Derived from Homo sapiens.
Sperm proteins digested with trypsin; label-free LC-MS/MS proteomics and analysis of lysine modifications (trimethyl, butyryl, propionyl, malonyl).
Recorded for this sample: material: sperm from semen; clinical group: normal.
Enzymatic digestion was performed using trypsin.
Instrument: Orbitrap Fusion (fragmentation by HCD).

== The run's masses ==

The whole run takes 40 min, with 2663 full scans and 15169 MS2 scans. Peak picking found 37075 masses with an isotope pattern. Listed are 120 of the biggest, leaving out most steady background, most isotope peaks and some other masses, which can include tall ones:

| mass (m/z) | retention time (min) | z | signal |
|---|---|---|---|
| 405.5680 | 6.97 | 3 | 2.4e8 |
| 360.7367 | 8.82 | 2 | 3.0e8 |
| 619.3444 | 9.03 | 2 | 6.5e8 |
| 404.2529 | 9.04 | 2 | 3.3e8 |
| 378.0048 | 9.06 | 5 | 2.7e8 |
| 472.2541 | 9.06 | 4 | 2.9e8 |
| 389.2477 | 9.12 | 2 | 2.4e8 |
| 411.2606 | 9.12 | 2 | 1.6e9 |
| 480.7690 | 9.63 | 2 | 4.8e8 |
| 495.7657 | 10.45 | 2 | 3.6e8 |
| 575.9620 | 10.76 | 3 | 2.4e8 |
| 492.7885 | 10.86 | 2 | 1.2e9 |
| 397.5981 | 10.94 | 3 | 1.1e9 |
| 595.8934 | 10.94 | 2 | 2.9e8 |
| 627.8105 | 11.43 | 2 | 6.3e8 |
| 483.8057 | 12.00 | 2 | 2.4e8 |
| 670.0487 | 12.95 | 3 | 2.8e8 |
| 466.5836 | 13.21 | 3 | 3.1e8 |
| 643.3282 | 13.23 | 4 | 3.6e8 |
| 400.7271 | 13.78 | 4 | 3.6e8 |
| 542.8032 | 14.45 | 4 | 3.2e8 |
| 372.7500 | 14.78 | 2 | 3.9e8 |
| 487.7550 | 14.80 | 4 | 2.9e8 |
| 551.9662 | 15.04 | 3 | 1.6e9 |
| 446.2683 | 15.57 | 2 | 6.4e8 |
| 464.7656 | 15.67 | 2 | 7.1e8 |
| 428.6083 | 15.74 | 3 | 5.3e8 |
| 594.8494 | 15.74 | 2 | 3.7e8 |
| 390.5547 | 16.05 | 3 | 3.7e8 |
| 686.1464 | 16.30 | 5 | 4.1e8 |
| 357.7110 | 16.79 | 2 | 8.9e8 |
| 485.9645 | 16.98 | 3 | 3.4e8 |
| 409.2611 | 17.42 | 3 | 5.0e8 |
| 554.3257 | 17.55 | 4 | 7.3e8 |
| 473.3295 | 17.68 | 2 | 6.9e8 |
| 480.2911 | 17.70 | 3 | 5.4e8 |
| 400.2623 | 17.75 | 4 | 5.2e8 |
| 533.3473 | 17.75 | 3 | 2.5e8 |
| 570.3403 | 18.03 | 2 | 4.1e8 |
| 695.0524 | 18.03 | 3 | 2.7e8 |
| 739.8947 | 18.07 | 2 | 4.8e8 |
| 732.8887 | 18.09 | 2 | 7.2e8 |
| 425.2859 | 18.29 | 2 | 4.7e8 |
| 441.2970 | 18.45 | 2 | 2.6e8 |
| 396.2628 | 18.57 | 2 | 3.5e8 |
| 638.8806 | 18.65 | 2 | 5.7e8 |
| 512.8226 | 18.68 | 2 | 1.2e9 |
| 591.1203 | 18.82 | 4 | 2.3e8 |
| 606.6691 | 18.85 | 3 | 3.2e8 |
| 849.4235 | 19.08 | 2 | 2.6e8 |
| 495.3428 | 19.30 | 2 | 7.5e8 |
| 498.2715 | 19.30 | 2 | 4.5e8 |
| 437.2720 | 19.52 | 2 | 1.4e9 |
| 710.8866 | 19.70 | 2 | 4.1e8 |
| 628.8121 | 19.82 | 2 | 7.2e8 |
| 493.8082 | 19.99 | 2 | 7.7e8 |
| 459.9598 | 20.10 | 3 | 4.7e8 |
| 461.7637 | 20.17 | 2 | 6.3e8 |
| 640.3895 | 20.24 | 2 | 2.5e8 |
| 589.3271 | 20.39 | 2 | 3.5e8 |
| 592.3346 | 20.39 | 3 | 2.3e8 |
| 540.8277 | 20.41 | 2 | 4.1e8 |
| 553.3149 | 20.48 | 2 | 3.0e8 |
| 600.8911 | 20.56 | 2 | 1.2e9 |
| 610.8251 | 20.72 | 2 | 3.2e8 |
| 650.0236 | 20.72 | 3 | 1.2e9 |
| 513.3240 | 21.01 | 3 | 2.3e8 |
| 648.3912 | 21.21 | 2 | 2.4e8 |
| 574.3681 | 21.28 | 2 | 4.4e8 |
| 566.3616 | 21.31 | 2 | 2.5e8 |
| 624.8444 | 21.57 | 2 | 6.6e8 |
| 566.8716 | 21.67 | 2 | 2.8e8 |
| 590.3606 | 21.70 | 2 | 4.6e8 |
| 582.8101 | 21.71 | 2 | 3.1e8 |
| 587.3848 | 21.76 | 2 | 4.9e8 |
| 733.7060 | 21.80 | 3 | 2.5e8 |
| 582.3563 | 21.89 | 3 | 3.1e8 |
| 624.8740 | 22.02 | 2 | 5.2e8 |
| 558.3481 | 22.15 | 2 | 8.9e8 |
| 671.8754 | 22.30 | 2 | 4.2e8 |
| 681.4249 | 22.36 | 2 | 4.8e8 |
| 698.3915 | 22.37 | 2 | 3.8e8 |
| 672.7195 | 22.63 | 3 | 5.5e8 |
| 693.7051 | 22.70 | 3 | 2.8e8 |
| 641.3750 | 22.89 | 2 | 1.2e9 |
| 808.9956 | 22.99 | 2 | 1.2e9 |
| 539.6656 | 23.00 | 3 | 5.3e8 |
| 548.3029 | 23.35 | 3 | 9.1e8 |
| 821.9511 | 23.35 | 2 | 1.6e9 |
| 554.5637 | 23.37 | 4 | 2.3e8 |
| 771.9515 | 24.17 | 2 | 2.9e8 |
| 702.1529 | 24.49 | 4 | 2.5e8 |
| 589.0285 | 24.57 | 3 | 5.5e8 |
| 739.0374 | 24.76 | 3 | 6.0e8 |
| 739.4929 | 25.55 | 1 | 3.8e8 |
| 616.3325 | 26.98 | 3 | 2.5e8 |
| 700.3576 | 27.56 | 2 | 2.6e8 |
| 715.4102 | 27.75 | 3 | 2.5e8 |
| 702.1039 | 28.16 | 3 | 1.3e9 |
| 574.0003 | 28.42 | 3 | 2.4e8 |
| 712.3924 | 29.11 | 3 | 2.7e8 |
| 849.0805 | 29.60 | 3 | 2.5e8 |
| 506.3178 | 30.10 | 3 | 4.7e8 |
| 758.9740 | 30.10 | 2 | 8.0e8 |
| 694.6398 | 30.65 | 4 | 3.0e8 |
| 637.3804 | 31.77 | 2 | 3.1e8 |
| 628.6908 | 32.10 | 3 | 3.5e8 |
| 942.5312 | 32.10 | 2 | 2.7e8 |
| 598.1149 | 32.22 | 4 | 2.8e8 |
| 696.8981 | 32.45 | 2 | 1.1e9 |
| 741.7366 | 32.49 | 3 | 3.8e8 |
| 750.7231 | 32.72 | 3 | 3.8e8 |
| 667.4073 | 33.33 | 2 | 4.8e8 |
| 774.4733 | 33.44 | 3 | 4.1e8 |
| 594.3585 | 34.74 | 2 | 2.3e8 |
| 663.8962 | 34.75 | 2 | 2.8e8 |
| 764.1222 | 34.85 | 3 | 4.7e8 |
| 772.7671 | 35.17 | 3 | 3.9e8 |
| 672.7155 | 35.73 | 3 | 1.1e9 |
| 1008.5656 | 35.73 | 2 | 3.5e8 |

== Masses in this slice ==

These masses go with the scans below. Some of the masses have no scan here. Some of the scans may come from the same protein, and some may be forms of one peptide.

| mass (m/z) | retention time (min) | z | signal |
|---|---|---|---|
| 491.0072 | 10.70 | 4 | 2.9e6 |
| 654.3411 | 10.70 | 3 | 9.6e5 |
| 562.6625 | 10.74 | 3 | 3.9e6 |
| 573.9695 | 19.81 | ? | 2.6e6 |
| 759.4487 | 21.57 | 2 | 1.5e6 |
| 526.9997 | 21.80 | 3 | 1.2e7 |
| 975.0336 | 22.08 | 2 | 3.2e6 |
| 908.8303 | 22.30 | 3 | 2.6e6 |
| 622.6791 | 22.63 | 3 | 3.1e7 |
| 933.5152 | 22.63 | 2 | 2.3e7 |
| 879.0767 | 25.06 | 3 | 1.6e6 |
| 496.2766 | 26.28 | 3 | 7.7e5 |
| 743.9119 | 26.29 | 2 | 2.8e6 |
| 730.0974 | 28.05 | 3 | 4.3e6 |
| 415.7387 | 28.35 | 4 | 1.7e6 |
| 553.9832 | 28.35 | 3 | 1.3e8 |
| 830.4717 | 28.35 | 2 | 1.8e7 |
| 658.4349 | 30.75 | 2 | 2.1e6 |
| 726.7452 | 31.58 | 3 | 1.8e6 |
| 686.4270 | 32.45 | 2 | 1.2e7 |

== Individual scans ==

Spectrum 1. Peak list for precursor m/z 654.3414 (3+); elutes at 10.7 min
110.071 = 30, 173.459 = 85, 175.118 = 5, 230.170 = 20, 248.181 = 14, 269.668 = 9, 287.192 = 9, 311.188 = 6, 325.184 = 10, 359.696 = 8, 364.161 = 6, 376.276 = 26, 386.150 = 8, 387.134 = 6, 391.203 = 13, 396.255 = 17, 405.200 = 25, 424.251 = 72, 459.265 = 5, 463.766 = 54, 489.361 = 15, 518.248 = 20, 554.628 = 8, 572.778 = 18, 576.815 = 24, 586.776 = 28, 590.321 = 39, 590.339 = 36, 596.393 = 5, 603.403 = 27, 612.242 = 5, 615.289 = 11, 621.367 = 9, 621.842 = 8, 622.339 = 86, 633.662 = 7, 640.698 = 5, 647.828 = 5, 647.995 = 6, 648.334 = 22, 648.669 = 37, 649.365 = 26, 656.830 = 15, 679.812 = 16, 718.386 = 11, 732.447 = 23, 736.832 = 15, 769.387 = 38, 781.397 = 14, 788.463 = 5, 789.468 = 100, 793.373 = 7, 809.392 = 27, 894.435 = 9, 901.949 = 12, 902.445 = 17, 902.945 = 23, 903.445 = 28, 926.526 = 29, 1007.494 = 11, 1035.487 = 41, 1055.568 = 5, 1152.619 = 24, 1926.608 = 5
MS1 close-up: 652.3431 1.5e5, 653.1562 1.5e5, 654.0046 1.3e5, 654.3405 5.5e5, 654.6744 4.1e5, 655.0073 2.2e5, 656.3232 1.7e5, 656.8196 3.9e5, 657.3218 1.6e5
Likeliest peptide: [TMT6plex]-GHPQC[Carbamidomethyl]PEHGENLK[TMT6plex] (confident, 99%)
What each peak is: 110.07 immonium H, 230.17 whole tag, 287.19 b1, 325.18 b4^2, 364.16 internal-PEH, 376.28 y1, 386.15 internal-PQC[Carbamidomethyl], 387.13 internal-C[Carbamidomethyl]PE, 396.26 a2, 405.20 b5^2, 424.25 b2, 463.77 y6^2, 489.36 y2, 518.25 b7^2, 576.82 y8^2, 586.78 b8^2, 603.40 y3, 612.24 internal-PQC[Carbamidomethyl]PE, 615.29 b9^2, 621.37 a4, 647.83 y9-18^2, 648.33 parent-18^3, 648.67 parent-17^3, 649.37 b4, 656.83 y9^2, 679.81 b10^2, 732.45 y4, 736.83 b11^2, 769.39 y11^2, 781.40 a5, 789.47 y5, 793.37 b12^2, 809.39 b5, 926.53 y6, 1007.49 a7, 1035.49 b7, 1055.57 y7, 1152.62 y8

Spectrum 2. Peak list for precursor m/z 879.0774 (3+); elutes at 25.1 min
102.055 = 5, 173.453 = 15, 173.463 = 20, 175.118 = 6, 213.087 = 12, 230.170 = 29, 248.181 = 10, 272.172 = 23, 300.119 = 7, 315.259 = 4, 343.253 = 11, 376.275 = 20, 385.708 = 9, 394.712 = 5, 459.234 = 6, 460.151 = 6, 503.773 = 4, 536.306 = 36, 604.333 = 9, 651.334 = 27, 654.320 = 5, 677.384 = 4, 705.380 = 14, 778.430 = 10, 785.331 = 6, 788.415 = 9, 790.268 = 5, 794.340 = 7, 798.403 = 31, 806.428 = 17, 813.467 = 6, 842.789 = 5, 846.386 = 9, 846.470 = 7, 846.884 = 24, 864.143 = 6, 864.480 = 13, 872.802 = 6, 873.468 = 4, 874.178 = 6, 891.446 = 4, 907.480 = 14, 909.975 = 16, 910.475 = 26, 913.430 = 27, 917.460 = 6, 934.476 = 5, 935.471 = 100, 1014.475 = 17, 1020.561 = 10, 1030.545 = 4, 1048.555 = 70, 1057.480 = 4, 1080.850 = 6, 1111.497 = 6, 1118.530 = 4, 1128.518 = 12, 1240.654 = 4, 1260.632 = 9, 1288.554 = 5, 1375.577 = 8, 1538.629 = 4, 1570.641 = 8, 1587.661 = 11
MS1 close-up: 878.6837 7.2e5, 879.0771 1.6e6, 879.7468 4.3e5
Likeliest peptide: [TMT6plex]-LTC[Carbamidomethyl]TTELPDSC[Carbamidomethyl]NTDFDC[Carbamidomethyl]K[TMT6plex] (confident, 99%)
What each peak is: 102.06 immonium E, 213.09 internal-PD, 230.17 whole tag, 300.12 internal-PDS, 315.26 a1, 343.25 b1, 376.28 y1, 460.15 internal-PDSC[Carbamidomethyl], 536.31 y2, 604.33 b3, 651.33 y3, 677.38 a4, 705.38 b4, 778.43 a5, 785.33 y11-18^2, 788.42 b5-18, 794.34 y11^2, 798.40 y4, 806.43 b5, 907.48 a6, 913.43 y5, 917.46 b6-18, 935.47 b6, 1014.48 y6, 1020.56 a7, 1030.55 b7-18, 1048.56 b7, 1111.50 y7-17, 1128.52 y7, 1260.63 b9, 1288.55 y8, 1375.58 y9, 1570.64 y11-17, 1587.66 y11

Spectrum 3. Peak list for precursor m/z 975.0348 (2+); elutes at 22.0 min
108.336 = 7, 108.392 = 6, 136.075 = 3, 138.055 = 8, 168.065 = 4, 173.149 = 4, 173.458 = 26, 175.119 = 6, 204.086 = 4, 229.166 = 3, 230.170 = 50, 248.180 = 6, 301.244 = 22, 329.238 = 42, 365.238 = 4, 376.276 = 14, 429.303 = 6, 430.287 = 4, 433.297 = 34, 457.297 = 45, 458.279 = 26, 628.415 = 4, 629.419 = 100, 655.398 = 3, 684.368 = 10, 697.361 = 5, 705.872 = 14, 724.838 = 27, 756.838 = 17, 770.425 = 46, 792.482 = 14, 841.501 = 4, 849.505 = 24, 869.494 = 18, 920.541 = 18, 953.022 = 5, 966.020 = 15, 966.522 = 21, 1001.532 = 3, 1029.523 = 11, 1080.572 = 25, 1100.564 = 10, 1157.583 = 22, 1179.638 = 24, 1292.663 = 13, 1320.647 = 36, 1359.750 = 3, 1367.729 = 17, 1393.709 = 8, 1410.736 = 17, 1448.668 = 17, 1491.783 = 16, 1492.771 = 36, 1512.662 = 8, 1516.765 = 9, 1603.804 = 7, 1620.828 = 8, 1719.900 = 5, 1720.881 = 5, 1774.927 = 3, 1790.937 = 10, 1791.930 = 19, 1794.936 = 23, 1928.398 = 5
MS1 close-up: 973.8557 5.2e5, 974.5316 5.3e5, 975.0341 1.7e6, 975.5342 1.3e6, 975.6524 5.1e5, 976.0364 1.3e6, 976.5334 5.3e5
Likeliest peptide: [TMT6plex]-VQPTN[Deamidated]VC[Carbamidomethyl]AGYPVGK[TMT6plex] (confident, 99%)
What each peak is: 136.08 immonium Y, 230.17 whole tag, 301.24 a1, 329.24 b1, 376.28 y1, 429.30 a2, 433.30 y2, 457.30 b2, 629.42 y4, 655.40 b4, 770.43 b5, 792.48 y5, 841.50 a6, 849.51 y6, 869.49 b6, 920.54 y7, 966.02 parent-18^2, 966.52 parent-17^2, 1001.53 a7, 1029.52 b7, 1080.57 y8, 1100.56 b8, 1157.58 b9, 1179.64 y9, 1320.65 b10, 1492.77 y12, 1516.77 b12, 1603.80 y13-17, 1620.83 y13

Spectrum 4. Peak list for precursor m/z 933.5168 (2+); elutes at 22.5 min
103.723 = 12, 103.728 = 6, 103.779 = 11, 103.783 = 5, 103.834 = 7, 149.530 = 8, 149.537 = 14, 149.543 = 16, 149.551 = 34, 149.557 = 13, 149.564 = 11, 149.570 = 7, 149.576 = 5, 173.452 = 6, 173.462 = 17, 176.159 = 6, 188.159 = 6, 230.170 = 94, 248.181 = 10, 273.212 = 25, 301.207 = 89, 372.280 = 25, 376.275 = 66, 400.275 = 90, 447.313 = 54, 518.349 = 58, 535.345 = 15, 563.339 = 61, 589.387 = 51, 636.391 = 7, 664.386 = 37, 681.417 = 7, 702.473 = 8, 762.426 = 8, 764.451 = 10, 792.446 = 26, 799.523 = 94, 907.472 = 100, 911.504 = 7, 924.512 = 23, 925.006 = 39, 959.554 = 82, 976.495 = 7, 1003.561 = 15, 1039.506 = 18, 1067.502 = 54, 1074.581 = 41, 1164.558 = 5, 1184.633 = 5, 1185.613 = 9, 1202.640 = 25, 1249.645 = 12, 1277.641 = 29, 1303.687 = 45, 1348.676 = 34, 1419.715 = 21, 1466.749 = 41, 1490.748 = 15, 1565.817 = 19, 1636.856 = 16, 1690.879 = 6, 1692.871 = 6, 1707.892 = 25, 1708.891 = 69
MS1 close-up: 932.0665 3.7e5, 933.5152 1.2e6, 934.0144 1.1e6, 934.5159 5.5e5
Likeliest peptide: [TMT6plex]-AVYTQDC[Carbamidomethyl]PLAAAK[TMT6plex] (confident, 99%)
What each peak is: 230.17 whole tag, 273.21 a1, 301.21 b1, 372.28 a2, 376.28 y1, 400.28 b2, 447.31 y2, 518.35 y3, 535.35 a3, 563.34 b3, 589.39 y4, 636.39 a4, 664.39 b4, 702.47 y5, 764.45 a5, 792.45 b5, 799.52 y6, 907.47 b6, 924.51 parent-18^2, 925.01 parent-17^2, 959.55 y7, 1039.51 a7, 1067.50 b7, 1074.58 y8, 1164.56 b8, 1184.63 y9-18, 1185.61 y9-17, 1202.64 y9, 1249.65 a9, 1277.64 b9, 1303.69 y10, 1348.68 b10, 1419.72 b11, 1466.75 y11, 1490.75 b12, 1565.82 y12

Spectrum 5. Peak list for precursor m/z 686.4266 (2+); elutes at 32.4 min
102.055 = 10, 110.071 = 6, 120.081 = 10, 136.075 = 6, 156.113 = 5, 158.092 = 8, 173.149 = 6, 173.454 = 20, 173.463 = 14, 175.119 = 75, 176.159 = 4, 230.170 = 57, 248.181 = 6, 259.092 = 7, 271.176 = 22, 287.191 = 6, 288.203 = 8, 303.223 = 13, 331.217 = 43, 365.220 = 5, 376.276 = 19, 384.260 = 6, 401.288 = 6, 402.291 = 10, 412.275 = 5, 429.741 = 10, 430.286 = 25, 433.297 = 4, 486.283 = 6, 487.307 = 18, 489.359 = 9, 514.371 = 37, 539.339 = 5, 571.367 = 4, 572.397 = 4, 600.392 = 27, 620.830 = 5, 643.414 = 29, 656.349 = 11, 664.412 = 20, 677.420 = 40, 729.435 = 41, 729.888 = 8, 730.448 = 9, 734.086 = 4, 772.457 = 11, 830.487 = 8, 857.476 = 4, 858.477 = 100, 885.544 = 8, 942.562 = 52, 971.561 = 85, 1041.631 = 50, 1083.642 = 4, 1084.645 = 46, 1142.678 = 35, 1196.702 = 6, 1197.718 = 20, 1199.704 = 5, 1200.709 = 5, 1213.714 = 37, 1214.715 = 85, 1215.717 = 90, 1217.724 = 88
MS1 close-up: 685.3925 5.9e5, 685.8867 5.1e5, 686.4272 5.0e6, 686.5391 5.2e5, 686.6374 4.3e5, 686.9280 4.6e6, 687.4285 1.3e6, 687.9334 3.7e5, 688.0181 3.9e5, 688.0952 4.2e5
Likeliest peptide: [TMT6plex]-TVGIEELILR (confident, 99%)
What each peak is: 102.06 immonium E, 158.09 y1-17, 175.12 y1, 230.17 whole tag, 259.09 internal-EE, 271.18 y2-17, 288.20 y2, 303.22 a1, 331.22 b1, 384.26 y3-17, 401.29 y3, 402.29 a2, 412.28 b2-18, 430.29 b2, 487.31 b3, 514.37 y4, 572.40 a4, 600.39 b4, 643.41 y5, 677.42 parent-18^2, 729.44 b5, 772.46 y6, 830.49 a6, 858.48 b6, 885.54 y7, 942.56 y8, 971.56 b7, 1041.63 y9, 1084.65 b8

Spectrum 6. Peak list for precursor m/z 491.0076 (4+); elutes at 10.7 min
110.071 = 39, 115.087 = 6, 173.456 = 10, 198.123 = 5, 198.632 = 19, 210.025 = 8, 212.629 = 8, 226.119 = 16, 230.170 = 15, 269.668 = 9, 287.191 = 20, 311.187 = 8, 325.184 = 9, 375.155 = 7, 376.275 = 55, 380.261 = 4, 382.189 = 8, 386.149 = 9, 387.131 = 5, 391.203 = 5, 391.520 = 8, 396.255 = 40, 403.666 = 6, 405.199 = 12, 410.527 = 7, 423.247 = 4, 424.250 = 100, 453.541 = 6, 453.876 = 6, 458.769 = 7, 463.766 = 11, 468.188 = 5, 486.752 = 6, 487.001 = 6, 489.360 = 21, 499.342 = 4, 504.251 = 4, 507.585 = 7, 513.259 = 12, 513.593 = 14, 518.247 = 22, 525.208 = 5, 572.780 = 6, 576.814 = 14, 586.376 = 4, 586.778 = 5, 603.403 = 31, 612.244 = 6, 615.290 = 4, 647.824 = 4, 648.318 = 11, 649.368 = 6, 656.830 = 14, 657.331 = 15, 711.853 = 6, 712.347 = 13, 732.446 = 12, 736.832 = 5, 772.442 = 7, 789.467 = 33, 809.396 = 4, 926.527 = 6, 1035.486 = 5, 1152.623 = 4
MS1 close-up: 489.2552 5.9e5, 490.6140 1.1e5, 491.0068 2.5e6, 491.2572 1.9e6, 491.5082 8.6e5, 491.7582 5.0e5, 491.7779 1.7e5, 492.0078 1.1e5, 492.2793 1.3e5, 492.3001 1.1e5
Same neutral mass as scan 1, in a different charge state and at about the same time. Shared peaks include that scan's y3, y4, y5, y6, y6^2, y8, y8^2 and y9^2.
Likeliest peptide: [TMT6plex]-GHPQC[Carbamidomethyl]PEHGENLK[TMT6plex] (confident, 99%)
What each peak is: 110.07 immonium H, 198.12 internal-PQ-28, 212.63 b2^2, 226.12 internal-PQ, 230.17 whole tag, 287.19 b1, 325.18 b4^2, 376.28 y1, 386.15 internal-PQC[Carbamidomethyl], 387.13 internal-C[Carbamidomethyl]PE, 391.52 b8^3, 396.26 a2, 405.20 b5^2, 410.53 b9^3, 424.25 b2, 453.54 b10^3, 453.88 b10^3 iso1, 463.77 y6^2, 486.75 parent-17^4, 487.00 parent-17^4 iso1, 489.36 y2, 513.26 y11^3, 513.59 y11^3 iso1, 518.25 b7^2, 576.81 y8^2, 586.38 y3-17, 586.78 b8^2, 603.40 y3, 612.24 internal-PQC[Carbamidomethyl]PE, 615.29 b9^2, 647.82 y9-18^2, 648.32 y9-17^2, 649.37 b4, 656.83 y9^2, 657.33 y9^2 iso1, 711.85 y10-18^2, 712.35 y10-17^2, 732.45 y4, 736.83 b11^2, 772.44 y5-17, 789.47 y5, 809.40 b5, 926.53 y6, 1035.49 b7, 1152.62 y8

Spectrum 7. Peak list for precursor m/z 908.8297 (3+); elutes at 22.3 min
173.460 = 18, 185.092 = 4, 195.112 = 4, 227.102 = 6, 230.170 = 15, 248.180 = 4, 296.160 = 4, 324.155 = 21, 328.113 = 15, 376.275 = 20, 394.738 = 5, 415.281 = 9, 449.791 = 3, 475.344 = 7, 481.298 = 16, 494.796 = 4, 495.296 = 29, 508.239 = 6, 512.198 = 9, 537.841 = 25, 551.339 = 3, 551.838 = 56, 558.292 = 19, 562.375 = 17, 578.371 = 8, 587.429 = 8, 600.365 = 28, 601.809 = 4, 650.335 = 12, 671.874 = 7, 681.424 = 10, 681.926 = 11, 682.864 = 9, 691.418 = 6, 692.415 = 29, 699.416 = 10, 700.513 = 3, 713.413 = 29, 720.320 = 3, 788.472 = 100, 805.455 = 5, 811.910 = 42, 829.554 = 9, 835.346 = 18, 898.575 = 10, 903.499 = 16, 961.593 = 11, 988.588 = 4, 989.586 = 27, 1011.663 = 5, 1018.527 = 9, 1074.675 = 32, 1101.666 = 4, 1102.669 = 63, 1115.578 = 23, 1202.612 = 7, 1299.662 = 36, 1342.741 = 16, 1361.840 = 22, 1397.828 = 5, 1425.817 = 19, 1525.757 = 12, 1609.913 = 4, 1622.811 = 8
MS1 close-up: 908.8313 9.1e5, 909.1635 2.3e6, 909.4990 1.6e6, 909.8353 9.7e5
Likeliest peptide: [TMT6plex]-K[TMT6plex]LEC[Carbamidomethyl]LPPEPSPDDPESVK[TMT6plex] (confident, 99%)
What each peak is: 185.09 internal-PS, 195.11 internal-PP, 227.10 internal-PE, 230.17 whole tag, 324.16 internal-PPE, 328.11 internal-PDD, 376.28 y1, 394.74 y5^2, 415.28 b3^2, 475.34 y2, 495.30 b4^2, 508.24 internal-PPEPS, 512.20 internal-PSPDD, 551.84 b5^2, 558.29 y8^2, 562.38 y3, 587.43 b1, 600.37 b6^2, 601.81 y9^2, 650.34 y10^2, 691.42 y4, 700.51 b2, 713.41 b8^2, 788.47 y5, 805.46 b10^2, 811.91 y13^2, 829.55 b3, 903.50 y6, 961.59 a4, 989.59 b4, 1018.53 y7, 1074.68 a5, 1102.67 b5, 1115.58 y8, 1202.61 y9, 1299.66 y10, 1397.83 a8, 1425.82 b8, 1525.76 y12, 1609.91 b10, 1622.81 y13

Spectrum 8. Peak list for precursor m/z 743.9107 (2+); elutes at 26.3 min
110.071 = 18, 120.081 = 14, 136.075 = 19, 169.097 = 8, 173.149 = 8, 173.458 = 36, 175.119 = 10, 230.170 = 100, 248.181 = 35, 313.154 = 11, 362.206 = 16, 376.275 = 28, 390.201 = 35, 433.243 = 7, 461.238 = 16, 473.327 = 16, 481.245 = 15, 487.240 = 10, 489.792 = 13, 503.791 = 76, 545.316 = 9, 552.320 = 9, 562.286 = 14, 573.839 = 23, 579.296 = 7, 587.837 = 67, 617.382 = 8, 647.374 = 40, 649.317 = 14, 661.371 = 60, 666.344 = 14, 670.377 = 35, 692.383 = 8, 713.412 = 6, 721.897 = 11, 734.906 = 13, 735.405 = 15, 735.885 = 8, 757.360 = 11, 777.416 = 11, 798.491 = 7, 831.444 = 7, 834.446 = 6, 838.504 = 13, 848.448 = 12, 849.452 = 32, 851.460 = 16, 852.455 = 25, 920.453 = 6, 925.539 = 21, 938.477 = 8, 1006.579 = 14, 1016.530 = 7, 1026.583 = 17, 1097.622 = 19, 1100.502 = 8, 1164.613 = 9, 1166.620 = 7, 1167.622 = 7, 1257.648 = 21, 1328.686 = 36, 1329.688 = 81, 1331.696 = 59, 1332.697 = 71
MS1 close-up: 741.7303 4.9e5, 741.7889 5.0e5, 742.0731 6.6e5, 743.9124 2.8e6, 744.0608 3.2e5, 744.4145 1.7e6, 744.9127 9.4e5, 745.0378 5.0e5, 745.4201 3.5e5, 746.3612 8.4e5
Likeliest peptide: [TMT6plex]-C[Carbamidomethyl]ATSK[TMT6plex]PAFF (confident, 99%)
What each peak is: 120.08 immonium F, 230.17 whole tag, 313.15 y2, 362.21 a1, 390.20 b1, 433.24 a2, 461.24 b2, 481.25 y4, 503.79 b5^2, 552.32 b6^2, 562.29 b3, 587.84 b7^2, 617.38 internal-ATSK[TMT6plex], 649.32 b4, 661.37 b8^2, 734.91 parent-18^2, 735.41 parent-18^2 iso1, 838.50 y5, 925.54 y6, 1006.58 b5, 1026.58 y7, 1097.62 y8

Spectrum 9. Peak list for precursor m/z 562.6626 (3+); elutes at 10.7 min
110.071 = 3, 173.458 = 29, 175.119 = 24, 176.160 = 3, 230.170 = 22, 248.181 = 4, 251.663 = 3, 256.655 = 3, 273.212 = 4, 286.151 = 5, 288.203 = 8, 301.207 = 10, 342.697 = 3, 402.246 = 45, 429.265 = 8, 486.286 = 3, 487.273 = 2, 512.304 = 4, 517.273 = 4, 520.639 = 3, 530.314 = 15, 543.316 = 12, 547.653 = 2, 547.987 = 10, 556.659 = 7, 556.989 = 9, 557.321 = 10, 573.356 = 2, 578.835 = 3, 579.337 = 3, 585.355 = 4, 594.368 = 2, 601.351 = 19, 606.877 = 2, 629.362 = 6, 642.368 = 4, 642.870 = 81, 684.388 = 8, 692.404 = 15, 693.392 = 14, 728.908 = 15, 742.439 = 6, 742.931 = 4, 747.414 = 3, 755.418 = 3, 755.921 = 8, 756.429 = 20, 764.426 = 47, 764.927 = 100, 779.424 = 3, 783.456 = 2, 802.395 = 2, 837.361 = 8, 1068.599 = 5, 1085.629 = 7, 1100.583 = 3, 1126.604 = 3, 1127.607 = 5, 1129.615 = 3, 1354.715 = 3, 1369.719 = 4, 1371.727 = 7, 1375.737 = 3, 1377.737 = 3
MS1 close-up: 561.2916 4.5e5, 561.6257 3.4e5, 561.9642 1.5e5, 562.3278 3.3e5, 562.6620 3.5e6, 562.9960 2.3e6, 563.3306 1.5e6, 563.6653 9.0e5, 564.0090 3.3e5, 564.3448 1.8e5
Likeliest peptide: [TMT6plex]-AQTAPNK[TMT6plex]DVQR (confident, 99%)
What each peak is: 175.12 y1, 230.17 whole tag, 273.21 a1, 286.15 y2-17, 301.21 b1, 402.25 y3, 429.27 b2, 512.30 b3-18, 517.27 y4, 530.31 b3, 543.32 y7^2, 556.66 parent-18^3, 556.99 parent-17^3, 557.32 parent-17^3 iso1, 573.36 a4, 578.84 y8^2, 579.34 y8^2 iso1, 585.36 b7^2, 601.35 b4, 629.36 y9^2, 642.87 b8^2, 684.39 y10-18^2, 692.40 b9^2, 693.39 y10^2, 756.43 b10^2, 783.46 internal-PNK[TMT6plex]DV, 1068.60 y7-17, 1085.63 y7

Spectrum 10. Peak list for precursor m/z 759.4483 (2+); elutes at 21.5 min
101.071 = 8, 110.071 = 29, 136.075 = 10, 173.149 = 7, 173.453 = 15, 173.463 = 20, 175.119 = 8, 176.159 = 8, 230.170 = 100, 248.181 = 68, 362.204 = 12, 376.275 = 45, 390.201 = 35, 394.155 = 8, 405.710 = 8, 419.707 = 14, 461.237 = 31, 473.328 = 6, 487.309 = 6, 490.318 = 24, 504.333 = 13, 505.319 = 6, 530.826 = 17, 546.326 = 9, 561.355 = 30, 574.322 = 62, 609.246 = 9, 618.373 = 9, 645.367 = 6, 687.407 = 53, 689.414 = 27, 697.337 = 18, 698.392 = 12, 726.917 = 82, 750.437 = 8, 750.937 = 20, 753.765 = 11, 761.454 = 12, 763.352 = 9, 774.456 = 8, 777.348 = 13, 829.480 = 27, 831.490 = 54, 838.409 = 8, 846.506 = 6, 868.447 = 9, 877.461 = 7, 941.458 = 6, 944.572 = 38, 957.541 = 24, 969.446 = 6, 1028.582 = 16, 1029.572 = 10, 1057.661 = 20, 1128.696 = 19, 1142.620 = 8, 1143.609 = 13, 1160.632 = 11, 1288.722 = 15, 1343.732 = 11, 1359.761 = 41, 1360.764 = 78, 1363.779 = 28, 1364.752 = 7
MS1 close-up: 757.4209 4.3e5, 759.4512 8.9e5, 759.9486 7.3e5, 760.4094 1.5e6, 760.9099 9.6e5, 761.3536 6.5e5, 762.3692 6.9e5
Likeliest peptide: [TMT6plex]-C[Carbamidomethyl]ALLAAQANK[TMT6plex] (confident, 99%)
What each peak is: 101.07 immonium Q, 230.17 whole tag, 362.20 a1, 376.28 y1, 390.20 b1, 461.24 b2, 490.32 y2, 546.33 a3, 561.36 y3, 574.32 b3, 687.41 b4, 689.41 y4, 750.44 parent-18^2, 750.94 parent-17^2, 829.48 b6, 831.49 y6, 944.57 y7, 957.54 b7, 1028.58 b8, 1057.66 y8, 1128.70 y9, 1142.62 b9

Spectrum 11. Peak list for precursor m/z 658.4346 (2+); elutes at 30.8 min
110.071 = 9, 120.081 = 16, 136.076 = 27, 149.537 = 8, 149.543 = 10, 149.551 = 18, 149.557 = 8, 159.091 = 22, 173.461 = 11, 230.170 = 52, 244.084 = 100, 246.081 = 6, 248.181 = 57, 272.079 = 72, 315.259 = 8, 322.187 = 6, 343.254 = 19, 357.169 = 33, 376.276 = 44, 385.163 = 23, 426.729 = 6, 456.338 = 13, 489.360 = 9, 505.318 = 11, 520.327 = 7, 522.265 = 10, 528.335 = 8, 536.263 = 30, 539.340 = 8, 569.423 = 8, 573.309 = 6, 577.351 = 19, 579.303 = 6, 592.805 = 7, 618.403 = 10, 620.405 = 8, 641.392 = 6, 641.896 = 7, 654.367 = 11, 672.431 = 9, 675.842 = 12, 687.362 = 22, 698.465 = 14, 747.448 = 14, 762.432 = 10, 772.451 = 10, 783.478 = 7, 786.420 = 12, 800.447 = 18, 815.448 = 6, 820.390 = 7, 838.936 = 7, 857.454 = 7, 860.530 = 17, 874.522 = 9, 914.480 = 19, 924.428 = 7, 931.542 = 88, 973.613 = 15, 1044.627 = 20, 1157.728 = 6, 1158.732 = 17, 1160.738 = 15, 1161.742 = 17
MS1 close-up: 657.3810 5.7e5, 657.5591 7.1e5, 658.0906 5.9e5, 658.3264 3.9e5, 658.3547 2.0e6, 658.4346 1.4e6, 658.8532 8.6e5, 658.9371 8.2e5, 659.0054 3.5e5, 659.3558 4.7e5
Likeliest peptide: [TMT6plex]-LILEIEK[TMT6plex] (probable, 95%)
What each peak is: 230.17 whole tag, 315.26 a1, 343.25 b1, 376.28 y1, 456.34 b2, 505.32 y2, 569.42 b3, 618.40 y3, 698.47 b4, 747.45 y4, 860.53 y5, 973.61 y6

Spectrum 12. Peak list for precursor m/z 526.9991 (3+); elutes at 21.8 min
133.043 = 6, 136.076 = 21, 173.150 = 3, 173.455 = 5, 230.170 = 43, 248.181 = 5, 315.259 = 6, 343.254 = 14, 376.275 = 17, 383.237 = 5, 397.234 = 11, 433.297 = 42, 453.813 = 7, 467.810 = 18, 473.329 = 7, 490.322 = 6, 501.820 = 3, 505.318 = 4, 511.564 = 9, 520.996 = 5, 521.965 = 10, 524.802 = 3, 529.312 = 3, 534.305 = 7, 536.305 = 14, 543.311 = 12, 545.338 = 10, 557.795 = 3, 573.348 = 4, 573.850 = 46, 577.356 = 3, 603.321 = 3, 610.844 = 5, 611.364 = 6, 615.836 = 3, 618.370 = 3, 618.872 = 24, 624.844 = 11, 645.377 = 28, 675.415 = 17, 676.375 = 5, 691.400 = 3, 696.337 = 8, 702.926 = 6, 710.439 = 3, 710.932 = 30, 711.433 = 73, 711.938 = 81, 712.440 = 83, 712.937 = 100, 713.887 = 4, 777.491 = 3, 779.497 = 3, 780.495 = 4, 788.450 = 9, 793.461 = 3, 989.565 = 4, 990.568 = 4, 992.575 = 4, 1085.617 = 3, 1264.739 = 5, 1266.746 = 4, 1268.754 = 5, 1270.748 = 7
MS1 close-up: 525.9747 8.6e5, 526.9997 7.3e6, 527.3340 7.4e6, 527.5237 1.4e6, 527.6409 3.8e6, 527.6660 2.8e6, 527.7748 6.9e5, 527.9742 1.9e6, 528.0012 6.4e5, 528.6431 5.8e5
Likeliest peptide: [TMT6plex]-LFSK[TMT6plex]PDGK[TMT6plex] (confident, 99%)
What each peak is: 230.17 whole tag, 315.26 a1, 343.25 b1, 376.28 y1, 433.30 y2, 467.81 b4^2, 490.32 b2, 501.82 y5^2, 521.00 parent-18^3, 545.34 y6^2, 573.85 b6^2, 577.36 b3, 618.87 y7^2, 645.38 y4

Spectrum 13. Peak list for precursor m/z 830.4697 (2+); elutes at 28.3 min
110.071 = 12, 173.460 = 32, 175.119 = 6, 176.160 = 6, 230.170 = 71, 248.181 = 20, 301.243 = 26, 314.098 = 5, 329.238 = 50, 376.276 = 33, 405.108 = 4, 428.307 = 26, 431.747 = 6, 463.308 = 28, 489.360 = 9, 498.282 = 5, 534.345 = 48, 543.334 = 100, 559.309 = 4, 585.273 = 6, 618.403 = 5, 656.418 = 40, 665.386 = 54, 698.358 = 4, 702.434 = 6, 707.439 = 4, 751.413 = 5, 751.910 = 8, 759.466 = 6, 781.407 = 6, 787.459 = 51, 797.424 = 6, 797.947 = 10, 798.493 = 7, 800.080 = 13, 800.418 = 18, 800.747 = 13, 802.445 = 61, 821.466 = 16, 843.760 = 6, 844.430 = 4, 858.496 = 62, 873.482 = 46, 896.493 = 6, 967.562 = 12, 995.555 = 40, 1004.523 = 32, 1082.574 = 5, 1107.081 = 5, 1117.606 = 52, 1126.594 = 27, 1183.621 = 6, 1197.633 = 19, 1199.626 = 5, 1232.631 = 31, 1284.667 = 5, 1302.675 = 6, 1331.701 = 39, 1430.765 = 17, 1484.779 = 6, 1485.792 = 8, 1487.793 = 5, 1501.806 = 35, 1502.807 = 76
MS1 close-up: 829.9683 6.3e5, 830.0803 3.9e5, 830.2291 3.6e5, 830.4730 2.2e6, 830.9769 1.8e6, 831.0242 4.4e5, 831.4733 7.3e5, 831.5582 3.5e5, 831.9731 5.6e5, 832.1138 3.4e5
Likeliest peptide: [TMT6plex]-VVDLMAHMASK[TMT6plex] (confident, 99%)
What each peak is: 110.07 immonium H, 230.17 whole tag, 301.24 a1, 329.24 b1, 376.28 y1, 428.31 b2, 463.31 y2, 498.28 b7^2, 534.35 y3, 543.33 b3, 559.31 y8^2, 656.42 b4, 665.39 y4, 759.47 a5, 787.46 b5, 802.45 y5, 821.47 parent-18^2, 858.50 b6, 873.48 y6, 967.56 a7, 995.56 b7, 1004.52 y7, 1117.61 y8, 1126.59 b8, 1197.63 b9, 1232.63 y9, 1284.67 b10, 1331.70 y10

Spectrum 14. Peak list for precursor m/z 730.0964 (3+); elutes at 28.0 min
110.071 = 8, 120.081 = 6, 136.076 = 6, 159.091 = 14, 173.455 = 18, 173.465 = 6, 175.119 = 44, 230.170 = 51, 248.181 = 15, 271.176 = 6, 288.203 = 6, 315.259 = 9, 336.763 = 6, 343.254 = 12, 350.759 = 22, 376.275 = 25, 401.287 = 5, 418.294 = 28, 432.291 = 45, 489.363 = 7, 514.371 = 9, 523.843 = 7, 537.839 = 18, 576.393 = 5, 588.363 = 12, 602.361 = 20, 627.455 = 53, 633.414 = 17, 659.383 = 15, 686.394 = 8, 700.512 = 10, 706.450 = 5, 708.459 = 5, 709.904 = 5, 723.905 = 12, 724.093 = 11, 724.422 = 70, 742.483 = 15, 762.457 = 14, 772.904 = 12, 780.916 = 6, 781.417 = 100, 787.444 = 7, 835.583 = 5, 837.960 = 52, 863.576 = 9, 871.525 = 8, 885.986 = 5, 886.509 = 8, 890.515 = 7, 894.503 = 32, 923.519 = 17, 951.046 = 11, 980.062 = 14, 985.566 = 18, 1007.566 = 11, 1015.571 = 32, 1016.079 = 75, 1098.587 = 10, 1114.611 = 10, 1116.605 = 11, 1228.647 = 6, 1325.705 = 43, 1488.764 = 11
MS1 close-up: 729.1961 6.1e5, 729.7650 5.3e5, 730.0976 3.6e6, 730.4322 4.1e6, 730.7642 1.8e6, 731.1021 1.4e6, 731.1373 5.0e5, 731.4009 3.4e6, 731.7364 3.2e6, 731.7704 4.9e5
Likeliest peptide: [TMT6plex]-LK[TMT6plex]YPNENEDILLLR (confident, 99%)
What each peak is: 136.08 immonium Y, 175.12 y1, 230.17 whole tag, 271.18 y2-17, 288.20 y2, 315.26 a1, 343.25 b1, 350.76 b2^2, 401.29 y3, 432.29 b3^2, 514.37 y4, 537.84 b5^2, 602.36 b6^2, 627.46 y5, 659.38 b7^2, 700.51 b2, 723.91 b8^2, 724.09 parent-18^3, 724.42 parent-17^3, 742.48 y6, 772.90 b9-17^2, 781.42 b9^2, 835.58 a3, 837.96 b10^2, 863.58 b3, 871.53 y7, 885.99 b11-17^2, 894.50 b11^2, 923.52 y13^2, 951.05 b12^2, 985.57 y8, 1114.61 y9, 1228.65 y10, 1325.71 y11, 1488.76 y12

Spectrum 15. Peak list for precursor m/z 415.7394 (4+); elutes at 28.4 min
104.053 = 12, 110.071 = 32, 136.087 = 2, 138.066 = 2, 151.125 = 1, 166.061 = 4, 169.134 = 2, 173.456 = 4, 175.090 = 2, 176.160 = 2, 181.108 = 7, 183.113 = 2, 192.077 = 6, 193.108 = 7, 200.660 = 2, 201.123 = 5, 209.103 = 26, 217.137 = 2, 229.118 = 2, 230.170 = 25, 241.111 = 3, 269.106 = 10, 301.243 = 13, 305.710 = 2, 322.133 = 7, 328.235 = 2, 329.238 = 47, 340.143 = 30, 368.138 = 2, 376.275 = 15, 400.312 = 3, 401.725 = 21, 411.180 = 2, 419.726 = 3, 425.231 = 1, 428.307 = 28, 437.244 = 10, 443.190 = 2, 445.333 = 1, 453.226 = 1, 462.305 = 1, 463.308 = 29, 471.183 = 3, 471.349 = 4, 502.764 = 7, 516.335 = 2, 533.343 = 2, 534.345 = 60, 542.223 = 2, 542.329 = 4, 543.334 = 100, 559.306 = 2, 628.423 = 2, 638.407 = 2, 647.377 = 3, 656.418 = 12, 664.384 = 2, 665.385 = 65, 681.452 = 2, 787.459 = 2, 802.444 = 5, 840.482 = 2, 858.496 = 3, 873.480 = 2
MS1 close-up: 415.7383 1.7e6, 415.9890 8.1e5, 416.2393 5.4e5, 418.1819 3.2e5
Same neutral mass as scan 13, at another charge and at about the same time. The peaks in common include scan 13's b6, y1, y2, y3, y4, y5, y6 and y8^2.
Likeliest peptide: [TMT6plex]-VVDLMAHMASK[TMT6plex] (confident, 99%)
What each peak is: 104.05 immonium M, 110.07 immonium H, 181.11 internal-AH-28, 201.12 internal-DL-28, 209.10 internal-AH, 229.12 internal-DL, 230.17 whole tag, 241.11 internal-HM-28, 269.11 internal-HM, 301.24 a1, 329.24 b1, 340.14 internal-MAH, 376.28 y1, 400.31 a2, 401.73 y5^2, 411.18 internal-AHMA, 428.31 b2, 437.24 y6^2, 453.23 internal-LMAH, 463.31 y2, 471.18 internal-MAHM, 502.76 y7^2, 516.34 y3-18, 534.35 y3, 543.33 b3, 559.31 y8^2, 628.42 a4, 638.41 b4-18, 647.38 y4-18, 656.42 b4, 665.39 y4, 787.46 b5, 802.44 y5, 840.48 b6-18, 858.50 b6, 873.48 y6

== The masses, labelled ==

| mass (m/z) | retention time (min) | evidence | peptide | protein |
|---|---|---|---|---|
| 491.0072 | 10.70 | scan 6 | [TMT6plex]-GHPQC[Carbamidomethyl]PEHGENLK[TMT6plex] | TRIM69 |
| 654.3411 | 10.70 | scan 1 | [TMT6plex]-GHPQC[Carbamidomethyl]PEHGENLK[TMT6plex] | TRIM69 |
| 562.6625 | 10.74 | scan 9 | [TMT6plex]-AQTAPNK[TMT6plex]DVQR | AARS1 |
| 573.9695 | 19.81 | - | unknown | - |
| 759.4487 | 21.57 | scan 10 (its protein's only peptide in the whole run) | [TMT6plex]-C[Carbamidomethyl]ALLAAQANK[TMT6plex] | ANKFY1 (rests on one peptide) |
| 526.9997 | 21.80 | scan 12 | [TMT6plex]-LFSK[TMT6plex]PDGK[TMT6plex] | TRIM69 |
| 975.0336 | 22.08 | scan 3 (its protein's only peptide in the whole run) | [TMT6plex]-VQPTN[Deamidated]VC[Carbamidomethyl]AGYPVGK[TMT6plex] | ACR (rests on one peptide) |
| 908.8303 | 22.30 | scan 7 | [TMT6plex]-K[TMT6plex]LEC[Carbamidomethyl]LPPEPSPDDPESVK[TMT6plex] | FAF2 |
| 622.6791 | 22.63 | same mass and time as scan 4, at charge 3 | [TMT6plex]-AVYTQDC[Carbamidomethyl]PLAAAK[TMT6plex] | AARS1 |
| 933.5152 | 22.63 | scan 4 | [TMT6plex]-AVYTQDC[Carbamidomethyl]PLAAAK[TMT6plex] | AARS1 |
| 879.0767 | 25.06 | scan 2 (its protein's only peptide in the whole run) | [TMT6plex]-LTC[Carbamidomethyl]TTELPDSC[Carbamidomethyl]NTDFDC[Carbamidomethyl]K[TMT6plex] | WFDC8 (rests on one peptide) |
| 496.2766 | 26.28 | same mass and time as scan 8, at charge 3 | [TMT6plex]-C[Carbamidomethyl]ATSK[TMT6plex]PAFF | ANXA1 |
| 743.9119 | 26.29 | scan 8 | [TMT6plex]-C[Carbamidomethyl]ATSK[TMT6plex]PAFF | ANXA1 |
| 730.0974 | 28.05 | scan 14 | [TMT6plex]-LK[TMT6plex]YPNENEDILLLR | DNAH12 |
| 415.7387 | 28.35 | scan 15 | [TMT6plex]-VVDLMAHMASK[TMT6plex] | GAPDH |
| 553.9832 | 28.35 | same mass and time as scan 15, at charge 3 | [TMT6plex]-VVDLMAHMASK[TMT6plex] | GAPDH |
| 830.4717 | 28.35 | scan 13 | [TMT6plex]-VVDLMAHMASK[TMT6plex] | GAPDH |
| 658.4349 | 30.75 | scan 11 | [TMT6plex]-LILEIEK[TMT6plex] | DNAH12 (or a close relative) |
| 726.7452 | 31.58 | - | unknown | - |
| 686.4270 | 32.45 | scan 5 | [TMT6plex]-TVGIEELILR | DNAH12 |

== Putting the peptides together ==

- Scans 1, 6 and 12: 2 peptides of E3 ubiquitin-protein ligase TRIM69 (TRIM69, Q86WT6). These scans cover residues 111-131 of its 500 residues.
- Scans 4 and 9: 2 peptides of Alanine--tRNA ligase, cytoplasmic (AARS1, P49588). These scans cover residues 665-677 and 783-793 of its 968 residues.
- Scans 5, 11 and 14: 3 peptides of Dynein axonemal heavy chain 12 (DNAH12, Q6ZR08). These scans cover residues 539-548, 612-618 and 1442-1455 of its 3092 residues. 1 of the peptides could also come from a close relative.